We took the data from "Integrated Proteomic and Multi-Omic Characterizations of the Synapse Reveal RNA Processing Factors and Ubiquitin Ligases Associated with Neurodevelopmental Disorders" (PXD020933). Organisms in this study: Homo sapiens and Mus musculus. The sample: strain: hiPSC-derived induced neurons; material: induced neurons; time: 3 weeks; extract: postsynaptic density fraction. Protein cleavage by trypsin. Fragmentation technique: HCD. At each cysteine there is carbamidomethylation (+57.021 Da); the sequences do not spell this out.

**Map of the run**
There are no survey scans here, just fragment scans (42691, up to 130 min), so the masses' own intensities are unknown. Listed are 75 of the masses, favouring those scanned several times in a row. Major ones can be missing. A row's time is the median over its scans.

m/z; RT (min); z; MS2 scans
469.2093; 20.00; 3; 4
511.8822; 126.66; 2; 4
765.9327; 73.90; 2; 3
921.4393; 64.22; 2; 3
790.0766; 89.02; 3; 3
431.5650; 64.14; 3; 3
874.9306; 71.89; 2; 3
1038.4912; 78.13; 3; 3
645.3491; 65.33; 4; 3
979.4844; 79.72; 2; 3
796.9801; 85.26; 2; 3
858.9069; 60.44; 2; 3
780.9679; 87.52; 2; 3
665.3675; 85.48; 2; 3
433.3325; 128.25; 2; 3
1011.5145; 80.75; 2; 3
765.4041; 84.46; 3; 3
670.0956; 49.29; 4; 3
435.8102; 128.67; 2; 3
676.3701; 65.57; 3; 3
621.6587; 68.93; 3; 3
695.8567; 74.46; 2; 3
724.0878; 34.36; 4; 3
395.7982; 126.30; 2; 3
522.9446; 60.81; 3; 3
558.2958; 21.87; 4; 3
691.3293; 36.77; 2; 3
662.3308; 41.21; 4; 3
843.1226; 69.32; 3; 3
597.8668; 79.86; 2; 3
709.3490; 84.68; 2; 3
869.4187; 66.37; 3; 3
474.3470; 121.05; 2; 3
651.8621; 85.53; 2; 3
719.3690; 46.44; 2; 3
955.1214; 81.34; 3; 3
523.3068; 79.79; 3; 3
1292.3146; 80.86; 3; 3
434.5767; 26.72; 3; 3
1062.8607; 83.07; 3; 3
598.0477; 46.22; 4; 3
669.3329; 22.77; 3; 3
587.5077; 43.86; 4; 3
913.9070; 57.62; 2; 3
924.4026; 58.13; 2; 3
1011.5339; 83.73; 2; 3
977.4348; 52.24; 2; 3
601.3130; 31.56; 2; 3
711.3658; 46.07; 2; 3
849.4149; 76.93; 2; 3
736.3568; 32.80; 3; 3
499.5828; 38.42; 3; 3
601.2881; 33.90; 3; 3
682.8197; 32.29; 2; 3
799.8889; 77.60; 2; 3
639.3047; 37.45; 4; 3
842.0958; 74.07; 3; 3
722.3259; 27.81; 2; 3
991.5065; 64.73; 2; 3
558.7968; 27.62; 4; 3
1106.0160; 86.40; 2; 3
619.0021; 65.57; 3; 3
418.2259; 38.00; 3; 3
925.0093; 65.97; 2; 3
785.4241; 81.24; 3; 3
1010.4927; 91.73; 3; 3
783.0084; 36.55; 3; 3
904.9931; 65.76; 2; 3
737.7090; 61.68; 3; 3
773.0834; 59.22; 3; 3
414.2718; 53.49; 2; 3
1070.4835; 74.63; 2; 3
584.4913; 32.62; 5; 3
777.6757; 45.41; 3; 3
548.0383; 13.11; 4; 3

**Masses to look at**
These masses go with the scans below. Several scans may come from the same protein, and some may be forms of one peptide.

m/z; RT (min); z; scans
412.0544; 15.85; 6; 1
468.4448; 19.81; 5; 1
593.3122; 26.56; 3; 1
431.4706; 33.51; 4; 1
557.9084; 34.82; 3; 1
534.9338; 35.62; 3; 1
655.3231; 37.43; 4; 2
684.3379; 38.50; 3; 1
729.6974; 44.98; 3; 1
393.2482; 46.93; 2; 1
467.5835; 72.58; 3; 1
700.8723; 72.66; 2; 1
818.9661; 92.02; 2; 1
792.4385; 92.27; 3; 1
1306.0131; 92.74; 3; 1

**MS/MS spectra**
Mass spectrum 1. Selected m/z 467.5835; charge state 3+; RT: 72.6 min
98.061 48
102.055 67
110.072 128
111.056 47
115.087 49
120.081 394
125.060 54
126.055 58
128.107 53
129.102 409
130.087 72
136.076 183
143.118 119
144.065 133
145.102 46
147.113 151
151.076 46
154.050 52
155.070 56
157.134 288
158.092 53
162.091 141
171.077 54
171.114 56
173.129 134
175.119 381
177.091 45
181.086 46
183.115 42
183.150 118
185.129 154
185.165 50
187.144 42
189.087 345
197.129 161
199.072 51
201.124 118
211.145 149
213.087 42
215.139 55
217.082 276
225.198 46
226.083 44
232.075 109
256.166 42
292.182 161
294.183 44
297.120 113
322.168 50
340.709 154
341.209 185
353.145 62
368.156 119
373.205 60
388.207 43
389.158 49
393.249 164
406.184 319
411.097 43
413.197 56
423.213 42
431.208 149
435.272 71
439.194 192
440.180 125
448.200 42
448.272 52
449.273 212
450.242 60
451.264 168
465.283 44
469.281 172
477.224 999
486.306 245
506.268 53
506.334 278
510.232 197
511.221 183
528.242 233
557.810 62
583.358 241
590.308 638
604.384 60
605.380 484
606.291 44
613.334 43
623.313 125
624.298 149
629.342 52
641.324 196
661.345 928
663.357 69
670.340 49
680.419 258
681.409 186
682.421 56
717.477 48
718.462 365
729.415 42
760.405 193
Sequences that fit:
  ENAAAALVALACAR [confident, 99%]
Peaks accounted for: 477.224 = y4; 661.345 = y6; 590.308 = y5; 175.119 = y1; 406.184 = y3; 528.242 = b6; 510.232 = b6-H2O; 641.324 = b7; 760.405 = y7; 439.194 = b5-H2O; 511.221 = b6-NH3; 624.298 = b7-NH3; 440.180 = b5-NH3; 623.313 = b7-H2O; 368.156 = b4-H2O; 297.120 = b3-H2O; 102.055 = a1; 158.092 = y1-NH3; 389.158 = y3-NH3; 226.083 = b2-H2O; 613.334 = a7; 256.166 = int. AAL

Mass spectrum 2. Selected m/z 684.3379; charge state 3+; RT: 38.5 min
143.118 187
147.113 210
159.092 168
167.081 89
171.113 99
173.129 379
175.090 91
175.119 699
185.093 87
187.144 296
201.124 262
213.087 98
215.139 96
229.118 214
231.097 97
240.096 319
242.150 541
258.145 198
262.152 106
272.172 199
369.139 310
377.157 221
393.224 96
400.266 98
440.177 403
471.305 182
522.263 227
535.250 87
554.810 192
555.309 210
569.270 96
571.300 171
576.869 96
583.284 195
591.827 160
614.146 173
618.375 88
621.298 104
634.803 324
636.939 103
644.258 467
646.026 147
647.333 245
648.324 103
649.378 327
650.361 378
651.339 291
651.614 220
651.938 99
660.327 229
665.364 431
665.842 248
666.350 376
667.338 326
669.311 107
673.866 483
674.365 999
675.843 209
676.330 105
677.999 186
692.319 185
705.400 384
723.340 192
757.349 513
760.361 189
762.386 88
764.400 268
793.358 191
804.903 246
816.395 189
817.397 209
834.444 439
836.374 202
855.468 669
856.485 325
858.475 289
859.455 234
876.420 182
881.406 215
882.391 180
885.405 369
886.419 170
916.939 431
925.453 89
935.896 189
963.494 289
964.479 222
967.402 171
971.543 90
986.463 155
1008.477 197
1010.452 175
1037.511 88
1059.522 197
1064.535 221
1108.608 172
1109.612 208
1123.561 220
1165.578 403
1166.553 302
Sequences that fit:
  DREDQLQTTEESFAKPR with an M+1 precursor [confident, 99%]
Peaks accounted for: 175.119 = y1; 757.349 = b6; 644.258 = b5; 834.444 = y7; 1165.578 = y10; 705.400 = y6; 885.405 = b7; 963.494 = y8; 647.333 = y11(2+); 1064.535 = y9; 881.406 = b15-NH3(2+); 272.172 = y2; 816.395 = y14-H2O(2+); 677.999 = parent-H2O(3+); 471.305 = y4; 986.463 = b8; 400.266 = y3; 618.375 = y5; 535.250 = b9-H2O(2+)

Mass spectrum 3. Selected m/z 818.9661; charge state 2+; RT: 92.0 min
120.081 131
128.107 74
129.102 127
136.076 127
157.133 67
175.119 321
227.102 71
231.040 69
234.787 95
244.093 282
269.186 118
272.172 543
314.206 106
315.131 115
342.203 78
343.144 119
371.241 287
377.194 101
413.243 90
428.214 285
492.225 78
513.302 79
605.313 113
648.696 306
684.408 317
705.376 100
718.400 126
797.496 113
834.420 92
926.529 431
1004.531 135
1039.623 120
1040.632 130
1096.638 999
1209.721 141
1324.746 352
Sequences that fit:
  IAQDLGLELAELVPR [confident, 99%]
Peaks accounted for: 1096.638 = y10; 272.172 = y2; 926.529 = y8; 1324.746 = y12; 175.119 = y1; 684.408 = y6; 371.241 = y3; 428.214 = b4; 244.093 = int. QD; 1209.721 = y11; 1040.632 = y9 M+1; 718.400 = y13-NH3(2+); 1039.623 = y9; 315.131 = int. AQD; 797.496 = y7; 413.243 = int. LGLE; 342.203 = int. ELV; 157.133 = a2

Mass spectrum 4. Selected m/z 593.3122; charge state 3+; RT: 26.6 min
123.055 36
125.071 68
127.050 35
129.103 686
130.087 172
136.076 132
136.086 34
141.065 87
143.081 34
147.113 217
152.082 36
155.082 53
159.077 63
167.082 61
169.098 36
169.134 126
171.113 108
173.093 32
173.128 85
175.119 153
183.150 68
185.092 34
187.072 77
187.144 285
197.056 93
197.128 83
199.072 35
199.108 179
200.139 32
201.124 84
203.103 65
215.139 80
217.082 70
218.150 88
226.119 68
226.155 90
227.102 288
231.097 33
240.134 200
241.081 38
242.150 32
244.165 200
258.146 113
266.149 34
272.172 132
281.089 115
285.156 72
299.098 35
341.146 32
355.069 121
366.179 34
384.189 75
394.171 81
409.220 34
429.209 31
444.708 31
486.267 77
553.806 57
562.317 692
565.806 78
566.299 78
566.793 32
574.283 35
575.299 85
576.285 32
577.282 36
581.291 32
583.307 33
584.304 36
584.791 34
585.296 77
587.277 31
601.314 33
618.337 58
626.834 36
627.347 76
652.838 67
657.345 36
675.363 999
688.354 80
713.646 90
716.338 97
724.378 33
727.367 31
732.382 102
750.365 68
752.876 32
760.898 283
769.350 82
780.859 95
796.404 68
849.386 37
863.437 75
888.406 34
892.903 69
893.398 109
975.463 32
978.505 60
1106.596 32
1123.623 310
Sequences that fit:
  GSLGNPEPVGRPAAEQAK [fairly confident, 90%]
Peaks accounted for: 675.363 = y13(2+); 562.317 = y11(2+); 129.103 = y1-H2O; 1123.623 = y11; 760.898 = y15(2+); 147.113 = y1; 240.134 = b3-H2O; 130.087 = y1-NH3; 258.146 = b3; 732.382 = y14(2+); 218.150 = y2; 201.124 = y2-NH3; 285.156 = int. LGN; 553.806 = y11-NH3(2+); 626.834 = y12(2+); 127.050 = b2-H2O; 200.139 = y2-H2O; 1106.596 = y11-NH3; 341.146 = int. NPE; 429.209 = b5

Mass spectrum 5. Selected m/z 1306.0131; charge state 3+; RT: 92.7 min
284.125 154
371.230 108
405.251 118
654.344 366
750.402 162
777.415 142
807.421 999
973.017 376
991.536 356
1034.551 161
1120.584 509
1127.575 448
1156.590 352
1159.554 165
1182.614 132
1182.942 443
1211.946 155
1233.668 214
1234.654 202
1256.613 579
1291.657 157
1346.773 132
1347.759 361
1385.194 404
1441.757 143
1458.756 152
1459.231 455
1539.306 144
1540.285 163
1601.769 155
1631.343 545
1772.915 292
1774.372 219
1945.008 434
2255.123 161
Sequences that fit: not identified

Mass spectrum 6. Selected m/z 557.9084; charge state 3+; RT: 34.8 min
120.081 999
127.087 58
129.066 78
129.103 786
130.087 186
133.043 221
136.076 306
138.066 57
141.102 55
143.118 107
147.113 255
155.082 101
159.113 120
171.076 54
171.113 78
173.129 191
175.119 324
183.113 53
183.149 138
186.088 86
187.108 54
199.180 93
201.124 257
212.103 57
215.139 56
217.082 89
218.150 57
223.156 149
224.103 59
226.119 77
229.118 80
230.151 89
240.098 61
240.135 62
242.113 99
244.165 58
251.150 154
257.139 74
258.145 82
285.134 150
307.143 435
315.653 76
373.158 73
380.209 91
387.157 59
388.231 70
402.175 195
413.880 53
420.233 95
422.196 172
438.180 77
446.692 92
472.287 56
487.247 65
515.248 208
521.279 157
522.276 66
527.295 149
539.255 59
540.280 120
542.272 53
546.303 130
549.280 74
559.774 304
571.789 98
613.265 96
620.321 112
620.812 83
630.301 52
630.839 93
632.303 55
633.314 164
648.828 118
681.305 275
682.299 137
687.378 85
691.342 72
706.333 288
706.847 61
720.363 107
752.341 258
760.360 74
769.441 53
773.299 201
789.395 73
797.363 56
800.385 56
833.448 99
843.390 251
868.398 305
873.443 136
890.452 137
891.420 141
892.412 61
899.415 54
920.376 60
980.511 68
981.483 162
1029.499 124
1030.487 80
Sequences that fit:
  TYHPNCFACTICK [confident, 99%]
Peaks accounted for: 120.081 = imm(F); 129.103 = y1-H2O; 307.143 = y2; 136.076 = imm(Y); 681.305 = y5; 752.341 = y6; 147.113 = y1; 133.043 = imm(C(cam)); 773.299 = b6; 402.175 = b3; 130.087 = y1-NH3; 521.279 = y4; 613.265 = b5; 420.233 = y3; 920.376 = b7; 387.157 = b6(2+); 899.415 = y7
Probably co-isolated: TKEQFGQDGPISVHCSAGVGR, 4+, precursor 558.27. Ions: 175.119 = y1; 230.151 = b2; 388.231 = y4; 487.247 = b4; 546.303 = y6; 691.342 = b6; 706.333 = y7; 843.390 = y8

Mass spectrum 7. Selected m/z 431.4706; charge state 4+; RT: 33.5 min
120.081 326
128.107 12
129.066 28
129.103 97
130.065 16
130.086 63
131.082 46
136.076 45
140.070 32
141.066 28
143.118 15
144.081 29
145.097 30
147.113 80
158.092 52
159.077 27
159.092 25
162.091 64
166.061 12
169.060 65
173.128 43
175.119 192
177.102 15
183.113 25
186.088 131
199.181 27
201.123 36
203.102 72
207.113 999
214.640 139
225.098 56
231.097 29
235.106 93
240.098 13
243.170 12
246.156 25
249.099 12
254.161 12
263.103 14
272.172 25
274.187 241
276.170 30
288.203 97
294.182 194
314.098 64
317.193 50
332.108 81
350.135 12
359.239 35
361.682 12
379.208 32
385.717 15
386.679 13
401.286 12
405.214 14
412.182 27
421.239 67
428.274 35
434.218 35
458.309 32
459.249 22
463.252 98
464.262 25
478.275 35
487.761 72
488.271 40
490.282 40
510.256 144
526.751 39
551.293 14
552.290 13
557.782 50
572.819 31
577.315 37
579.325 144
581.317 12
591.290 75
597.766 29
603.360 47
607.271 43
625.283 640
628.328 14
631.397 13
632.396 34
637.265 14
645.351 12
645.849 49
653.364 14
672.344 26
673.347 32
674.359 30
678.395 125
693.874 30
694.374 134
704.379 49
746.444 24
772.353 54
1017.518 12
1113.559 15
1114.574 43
Sequences that fit:
  AGM[Oxidation]HSSVHLEEAGILR [fairly confident, 90%]
Peaks accounted for: 175.119 = y1; 288.203 = y2; 158.092 = y1-NH3; 458.309 = y4; 597.766 = b11(2+); 129.066 = b2; 412.182 = b8(2+); 401.286 = y3

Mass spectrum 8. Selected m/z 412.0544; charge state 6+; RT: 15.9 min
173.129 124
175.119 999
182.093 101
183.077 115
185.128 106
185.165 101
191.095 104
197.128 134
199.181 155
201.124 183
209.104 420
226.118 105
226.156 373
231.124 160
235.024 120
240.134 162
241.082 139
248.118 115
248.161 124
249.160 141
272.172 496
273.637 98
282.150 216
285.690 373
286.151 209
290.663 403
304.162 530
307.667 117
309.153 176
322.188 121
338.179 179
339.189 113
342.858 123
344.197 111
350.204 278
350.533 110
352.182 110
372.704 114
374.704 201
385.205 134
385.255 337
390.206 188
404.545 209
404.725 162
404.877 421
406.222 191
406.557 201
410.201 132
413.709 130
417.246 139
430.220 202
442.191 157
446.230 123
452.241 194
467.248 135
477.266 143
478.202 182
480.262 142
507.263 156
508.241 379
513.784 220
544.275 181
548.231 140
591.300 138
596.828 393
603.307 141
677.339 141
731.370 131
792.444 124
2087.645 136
Sequences that fit:
  KDHNIPQESPKPVKHQGELER with an M+1 precursor [fairly confident, 90%]
Peaks accounted for: 175.119 = y1; 304.162 = y2; 596.828 = y10(2+); 286.151 = y2-H2O; 478.202 = b4-NH3; 442.191 = int. PQES; 677.339 = b12-H2O(2+); 603.307 = y5; 417.246 = y3; 731.370 = y6; 248.118 = b4(2+); 226.118 = b2-H2O; 191.095 = b3(2+); 182.093 = b3-H2O(2+)

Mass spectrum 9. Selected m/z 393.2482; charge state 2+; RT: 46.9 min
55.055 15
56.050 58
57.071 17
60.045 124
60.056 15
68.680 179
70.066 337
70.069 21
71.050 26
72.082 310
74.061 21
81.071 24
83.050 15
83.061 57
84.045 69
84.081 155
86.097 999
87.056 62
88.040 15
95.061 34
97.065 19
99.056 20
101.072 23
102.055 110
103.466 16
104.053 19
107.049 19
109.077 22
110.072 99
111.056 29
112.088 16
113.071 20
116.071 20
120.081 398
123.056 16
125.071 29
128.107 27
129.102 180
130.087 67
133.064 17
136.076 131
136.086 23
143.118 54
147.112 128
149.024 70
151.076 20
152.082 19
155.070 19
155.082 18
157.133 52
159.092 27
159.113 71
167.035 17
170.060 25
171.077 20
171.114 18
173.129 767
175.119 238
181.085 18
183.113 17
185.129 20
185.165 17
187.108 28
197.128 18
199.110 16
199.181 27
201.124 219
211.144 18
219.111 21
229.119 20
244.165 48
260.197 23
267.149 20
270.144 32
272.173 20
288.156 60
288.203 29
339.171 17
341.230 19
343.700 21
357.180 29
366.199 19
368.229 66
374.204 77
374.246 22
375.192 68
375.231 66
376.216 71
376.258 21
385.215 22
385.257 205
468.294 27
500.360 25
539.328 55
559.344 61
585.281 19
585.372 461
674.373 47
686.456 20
Sequences that fit:
  SLSLPIR [leaning, 70%]
Peaks accounted for: 86.097 = imm(L/I); 173.129 = a2; 585.372 = y5; 70.066 = imm(P); 175.119 = y1; 201.124 = b2; 385.257 = y3; 60.045 = a1; 368.229 = y3-NH3; 288.156 = b3; 270.144 = b3-H2O; 288.203 = y2; 211.144 = int. LP; 183.113 = b2-H2O; 112.088 = imm(R-NH3)

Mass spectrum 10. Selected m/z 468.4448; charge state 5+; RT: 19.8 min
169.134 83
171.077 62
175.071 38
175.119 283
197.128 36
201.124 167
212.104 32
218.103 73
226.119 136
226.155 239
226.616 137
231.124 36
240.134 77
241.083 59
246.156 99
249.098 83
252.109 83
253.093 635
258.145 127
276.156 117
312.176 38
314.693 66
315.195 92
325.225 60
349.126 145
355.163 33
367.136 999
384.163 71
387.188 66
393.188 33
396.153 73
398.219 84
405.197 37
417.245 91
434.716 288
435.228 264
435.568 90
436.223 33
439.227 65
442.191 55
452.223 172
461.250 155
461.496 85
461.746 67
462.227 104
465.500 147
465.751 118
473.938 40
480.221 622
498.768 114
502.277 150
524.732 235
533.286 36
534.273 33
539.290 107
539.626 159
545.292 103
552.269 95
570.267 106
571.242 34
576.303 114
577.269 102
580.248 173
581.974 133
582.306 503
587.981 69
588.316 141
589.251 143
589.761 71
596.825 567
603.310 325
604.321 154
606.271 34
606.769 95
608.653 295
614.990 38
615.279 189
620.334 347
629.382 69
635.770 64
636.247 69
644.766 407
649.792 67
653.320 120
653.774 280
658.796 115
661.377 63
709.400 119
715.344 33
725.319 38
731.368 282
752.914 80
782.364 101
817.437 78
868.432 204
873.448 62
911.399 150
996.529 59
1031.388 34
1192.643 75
Sequences that fit:
  DHNIPQESPKPVKHQGELER [confident, 99%]
Peaks accounted for: 367.136 = b3; 253.093 = b2; 480.221 = b4; 596.825 = y10(2+); 620.334 = y16(3+); 603.310 = y5; 434.716 = y7(2+); 175.119 = y1; 731.368 = y6; 226.155 = int. PK; 868.432 = y7; 452.223 = a4; 502.277 = y13(3+); 349.126 = b3-H2O; 588.316 = y10-NH3(2+); 226.119 = int. PQ; 709.400 = y12(2+); 498.768 = y8(2+); 539.290 = y9-H2O(2+); 545.292 = y14(3+); 577.269 = b5; 417.245 = y3; 398.219 = y10(3+); 169.134 = int. PV-CO; 252.109 = int. HN; 752.914 = y13(2+); 817.437 = y14(2+); 1192.643 = y10; 587.981 = y15(3+); 325.225 = int. KPV; 996.529 = y8; 442.191 = int. PQES; 197.128 = int. PV; 355.163 = int. PQE

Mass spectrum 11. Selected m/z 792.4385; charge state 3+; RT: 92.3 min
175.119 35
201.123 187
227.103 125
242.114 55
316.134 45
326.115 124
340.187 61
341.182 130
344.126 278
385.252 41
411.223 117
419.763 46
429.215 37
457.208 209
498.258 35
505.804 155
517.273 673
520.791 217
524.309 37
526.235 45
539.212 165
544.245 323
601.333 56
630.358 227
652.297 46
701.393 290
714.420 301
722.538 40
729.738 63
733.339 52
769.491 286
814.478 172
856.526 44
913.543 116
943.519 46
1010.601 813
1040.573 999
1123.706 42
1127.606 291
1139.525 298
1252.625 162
Sequences that fit:
  [Gln->pyro-Glu]-QSGPGELPDKFIIPGSPAIISIR [fairly confident, 90%]
Peaks accounted for: 1010.601 = y10; 714.420 = int. PDKFII; 1139.525 = b11; 769.491 = y7; 539.212 = b6; 1252.625 = b12; 505.804 = y10(2+); 341.182 = int. PDK; 913.543 = y9; 340.187 = int. ELP; 601.333 = int. PDKFI; 242.114 = int. SGP; 419.763 = y8-H2O(2+); 652.297 = b7; 856.526 = y8; 385.252 = y7(2+); 175.119 = y1

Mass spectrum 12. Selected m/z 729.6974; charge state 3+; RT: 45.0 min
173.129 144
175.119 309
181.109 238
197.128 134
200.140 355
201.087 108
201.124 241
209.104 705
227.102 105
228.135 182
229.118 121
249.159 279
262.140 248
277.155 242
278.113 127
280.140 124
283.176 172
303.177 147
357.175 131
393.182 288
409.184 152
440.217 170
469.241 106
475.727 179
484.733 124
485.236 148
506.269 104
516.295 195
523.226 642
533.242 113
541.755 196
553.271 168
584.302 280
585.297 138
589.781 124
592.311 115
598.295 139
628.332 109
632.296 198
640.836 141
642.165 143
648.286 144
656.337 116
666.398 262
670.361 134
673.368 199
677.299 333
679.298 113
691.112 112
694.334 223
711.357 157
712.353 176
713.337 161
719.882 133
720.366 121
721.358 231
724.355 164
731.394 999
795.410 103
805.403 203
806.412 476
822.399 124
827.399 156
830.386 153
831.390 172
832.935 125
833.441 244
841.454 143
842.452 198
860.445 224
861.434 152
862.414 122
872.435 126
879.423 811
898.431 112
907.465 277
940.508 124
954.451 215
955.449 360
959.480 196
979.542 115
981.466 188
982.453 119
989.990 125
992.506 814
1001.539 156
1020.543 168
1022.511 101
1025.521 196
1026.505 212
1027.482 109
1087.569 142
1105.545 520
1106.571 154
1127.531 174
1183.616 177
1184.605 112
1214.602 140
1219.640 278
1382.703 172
Sequences that fit:
  HAAENPGKYNILGTNTIMDK [fairly confident, 90%]
Peaks accounted for: 992.506 = y9; 879.423 = y8; 209.104 = b2; 523.226 = b5; 677.299 = b7; 393.182 = y3; 1219.640 = y11; 262.140 = y2; 833.441 = y15(2+) M+1; 181.109 = a2; 721.358 = y6; 805.403 = b8; 673.368 = int. PGKYNI; 541.755 = b10(2+); 1025.521 = y19(2+); 475.727 = b9-H2O(2+); 1382.703 = y12; 283.176 = int. PGK; 440.217 = y8(2+); 409.184 = b4; 485.236 = b9(2+) M+1; 1087.569 = y10-H2O; 598.295 = b11(2+); 989.990 = y18(2+); 832.935 = y15(2+); 822.399 = y7; 280.140 = b3; 589.781 = b11-NH3(2+); 484.733 = b9(2+); 862.414 = y8-NH3; 533.242 = b10-NH3(2+); 506.269 = y4

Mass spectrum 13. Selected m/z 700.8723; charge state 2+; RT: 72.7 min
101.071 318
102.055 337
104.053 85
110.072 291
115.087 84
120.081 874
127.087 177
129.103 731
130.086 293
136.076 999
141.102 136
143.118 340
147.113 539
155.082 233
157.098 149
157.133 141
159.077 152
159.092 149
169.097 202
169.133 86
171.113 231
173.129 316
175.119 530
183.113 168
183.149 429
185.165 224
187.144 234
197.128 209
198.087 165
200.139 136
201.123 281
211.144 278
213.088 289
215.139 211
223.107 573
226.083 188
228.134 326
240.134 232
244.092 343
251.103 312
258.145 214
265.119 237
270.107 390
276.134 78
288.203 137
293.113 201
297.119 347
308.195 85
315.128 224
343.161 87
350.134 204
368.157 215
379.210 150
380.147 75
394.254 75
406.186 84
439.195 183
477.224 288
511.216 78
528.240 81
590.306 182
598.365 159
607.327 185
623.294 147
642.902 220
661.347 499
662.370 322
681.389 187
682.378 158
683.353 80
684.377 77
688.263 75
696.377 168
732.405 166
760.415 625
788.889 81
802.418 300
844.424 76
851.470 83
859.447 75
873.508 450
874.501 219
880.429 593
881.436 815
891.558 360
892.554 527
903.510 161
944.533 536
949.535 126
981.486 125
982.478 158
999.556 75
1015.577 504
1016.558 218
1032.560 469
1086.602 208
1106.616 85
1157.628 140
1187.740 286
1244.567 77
Same neutral mass as scan 1, in a different charge state and at about the same time. Recurring here: scan 1's b6, y1, y3, y4, y5, y6 and y7.
Sequences that fit:
  ENAAAALVALACAR [confident, 99%]
Peaks accounted for: 760.415 = y7; 944.533 = y9; 175.119 = y1; 1015.577 = y10; 661.347 = y6; 873.508 = y8; 297.119 = b3-H2O; 244.092 = b2; 102.055 = a1; 477.224 = y4; 315.128 = b3; 368.157 = b4-H2O; 1086.602 = y11; 226.083 = b2-H2O; 439.195 = b5-H2O; 590.306 = y5; 1157.628 = y12; 406.186 = y3; 528.240 = b6; 511.216 = b6-NH3

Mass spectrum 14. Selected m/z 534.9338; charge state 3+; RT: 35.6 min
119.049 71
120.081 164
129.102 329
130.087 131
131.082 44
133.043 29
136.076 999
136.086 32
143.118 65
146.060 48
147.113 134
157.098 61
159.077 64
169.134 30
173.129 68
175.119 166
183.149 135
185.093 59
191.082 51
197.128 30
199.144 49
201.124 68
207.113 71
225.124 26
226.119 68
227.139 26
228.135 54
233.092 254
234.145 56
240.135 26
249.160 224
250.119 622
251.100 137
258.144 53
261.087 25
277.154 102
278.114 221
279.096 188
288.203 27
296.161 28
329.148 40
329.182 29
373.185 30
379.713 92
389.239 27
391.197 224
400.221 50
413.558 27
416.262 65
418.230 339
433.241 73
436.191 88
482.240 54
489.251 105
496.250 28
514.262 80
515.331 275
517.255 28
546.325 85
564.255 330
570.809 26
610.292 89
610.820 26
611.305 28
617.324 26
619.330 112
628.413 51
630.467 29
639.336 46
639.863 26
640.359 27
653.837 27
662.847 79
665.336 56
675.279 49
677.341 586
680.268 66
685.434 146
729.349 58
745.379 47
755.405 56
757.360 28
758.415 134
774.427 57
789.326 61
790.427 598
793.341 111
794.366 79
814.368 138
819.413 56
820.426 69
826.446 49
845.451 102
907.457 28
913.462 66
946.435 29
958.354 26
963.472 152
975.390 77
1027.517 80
Sequences that fit:
  YDSPINSASHIPSSK [confident, 99%]
Peaks accounted for: 136.076 = imm(Y); 418.230 = y4; 129.102 = y1-H2O; 279.096 = b2; 251.100 = a2; 147.113 = y1; 130.087 = y1-NH3; 619.330 = y12(2+); 1027.517 = y10; 514.262 = y10(2+); 662.847 = y13(2+); 234.145 = y2; 755.405 = y7; 400.221 = y4-H2O; 826.446 = y8; 653.837 = y13-H2O(2+); 570.809 = y11(2+); 610.820 = y12-NH3(2+); 261.087 = b2-H2O

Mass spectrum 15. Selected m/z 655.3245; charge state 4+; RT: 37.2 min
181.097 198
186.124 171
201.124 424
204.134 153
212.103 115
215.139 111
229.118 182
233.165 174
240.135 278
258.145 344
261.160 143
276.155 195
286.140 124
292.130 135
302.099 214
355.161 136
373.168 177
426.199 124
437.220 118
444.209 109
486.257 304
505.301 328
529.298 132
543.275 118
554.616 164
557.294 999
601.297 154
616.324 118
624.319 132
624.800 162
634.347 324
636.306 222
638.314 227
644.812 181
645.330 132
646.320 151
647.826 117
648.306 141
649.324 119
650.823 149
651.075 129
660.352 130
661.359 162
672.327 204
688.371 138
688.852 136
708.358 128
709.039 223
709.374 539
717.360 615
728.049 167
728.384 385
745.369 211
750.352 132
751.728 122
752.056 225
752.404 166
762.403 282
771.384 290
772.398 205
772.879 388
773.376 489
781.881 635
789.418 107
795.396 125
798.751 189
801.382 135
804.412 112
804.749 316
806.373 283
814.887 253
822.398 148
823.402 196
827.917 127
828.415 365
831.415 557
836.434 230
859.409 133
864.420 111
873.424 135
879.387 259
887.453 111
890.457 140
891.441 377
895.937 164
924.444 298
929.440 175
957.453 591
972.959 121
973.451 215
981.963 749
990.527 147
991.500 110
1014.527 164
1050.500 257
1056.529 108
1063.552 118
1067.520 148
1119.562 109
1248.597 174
Sequences that fit: none found

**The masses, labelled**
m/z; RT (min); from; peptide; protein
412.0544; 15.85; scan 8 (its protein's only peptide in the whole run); KDHNIPQESPKPVKHQGELER with an M+1 precursor; MYH10 (rests on one peptide)
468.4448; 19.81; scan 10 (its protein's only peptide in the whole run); DHNIPQESPKPVKHQGELER; MYH10 (rests on one peptide)
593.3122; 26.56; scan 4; GSLGNPEPVGRPAAEQAK; CEP170B
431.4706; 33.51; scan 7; AGM[Oxidation]HSSVHLEEAGILR; PCDHA4 (or a close relative)
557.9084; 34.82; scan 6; TYHPNCFACTICK; ABLIM1
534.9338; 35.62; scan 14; YDSPINSASHIPSSK; ABLIM1
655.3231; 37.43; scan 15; unknown; -
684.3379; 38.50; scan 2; DREDQLQTTEESFAKPR with an M+1 precursor; PCDHA4
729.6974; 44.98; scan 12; HAAENPGKYNILGTNTIMDK; HNRNPU
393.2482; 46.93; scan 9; SLSLPIR (uncertain); PCDHA4 (or a close relative), if the peptide is right
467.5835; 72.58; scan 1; ENAAAALVALACAR; Hectd4
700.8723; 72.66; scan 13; ENAAAALVALACAR; Hectd4
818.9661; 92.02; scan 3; IAQDLGLELAELVPR; PCDHA4 (or a close relative)
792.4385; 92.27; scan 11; [Gln->pyro-Glu]-QSGPGELPDKFIIPGSPAIISIR; PCDHA4 (or a close relative)
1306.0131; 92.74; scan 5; unknown; -

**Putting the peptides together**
- Scans 2, 3, 7 and 11: 4 peptides of Protocadherin alpha-4 (PCDHA4, Q9UN74). These scans cover residues 48-62, 781-797, 811-826 and 875-897 of its 947 residues. 3 of the peptides could also come from a close relative. Scan 9 may belong here too.
- Scans 6 and 14: 2 peptides of Actin-binding LIM protein 1 (ABLIM1, O14639). These scans cover residues 176-188 and 638-652 of its 778 residues.
- Scans 8 and 10: 2 peptides of Isoform 4 of Myosin-10 (MYH10, P35580-4). These scans cover residues 206-226 of its 2007 residues.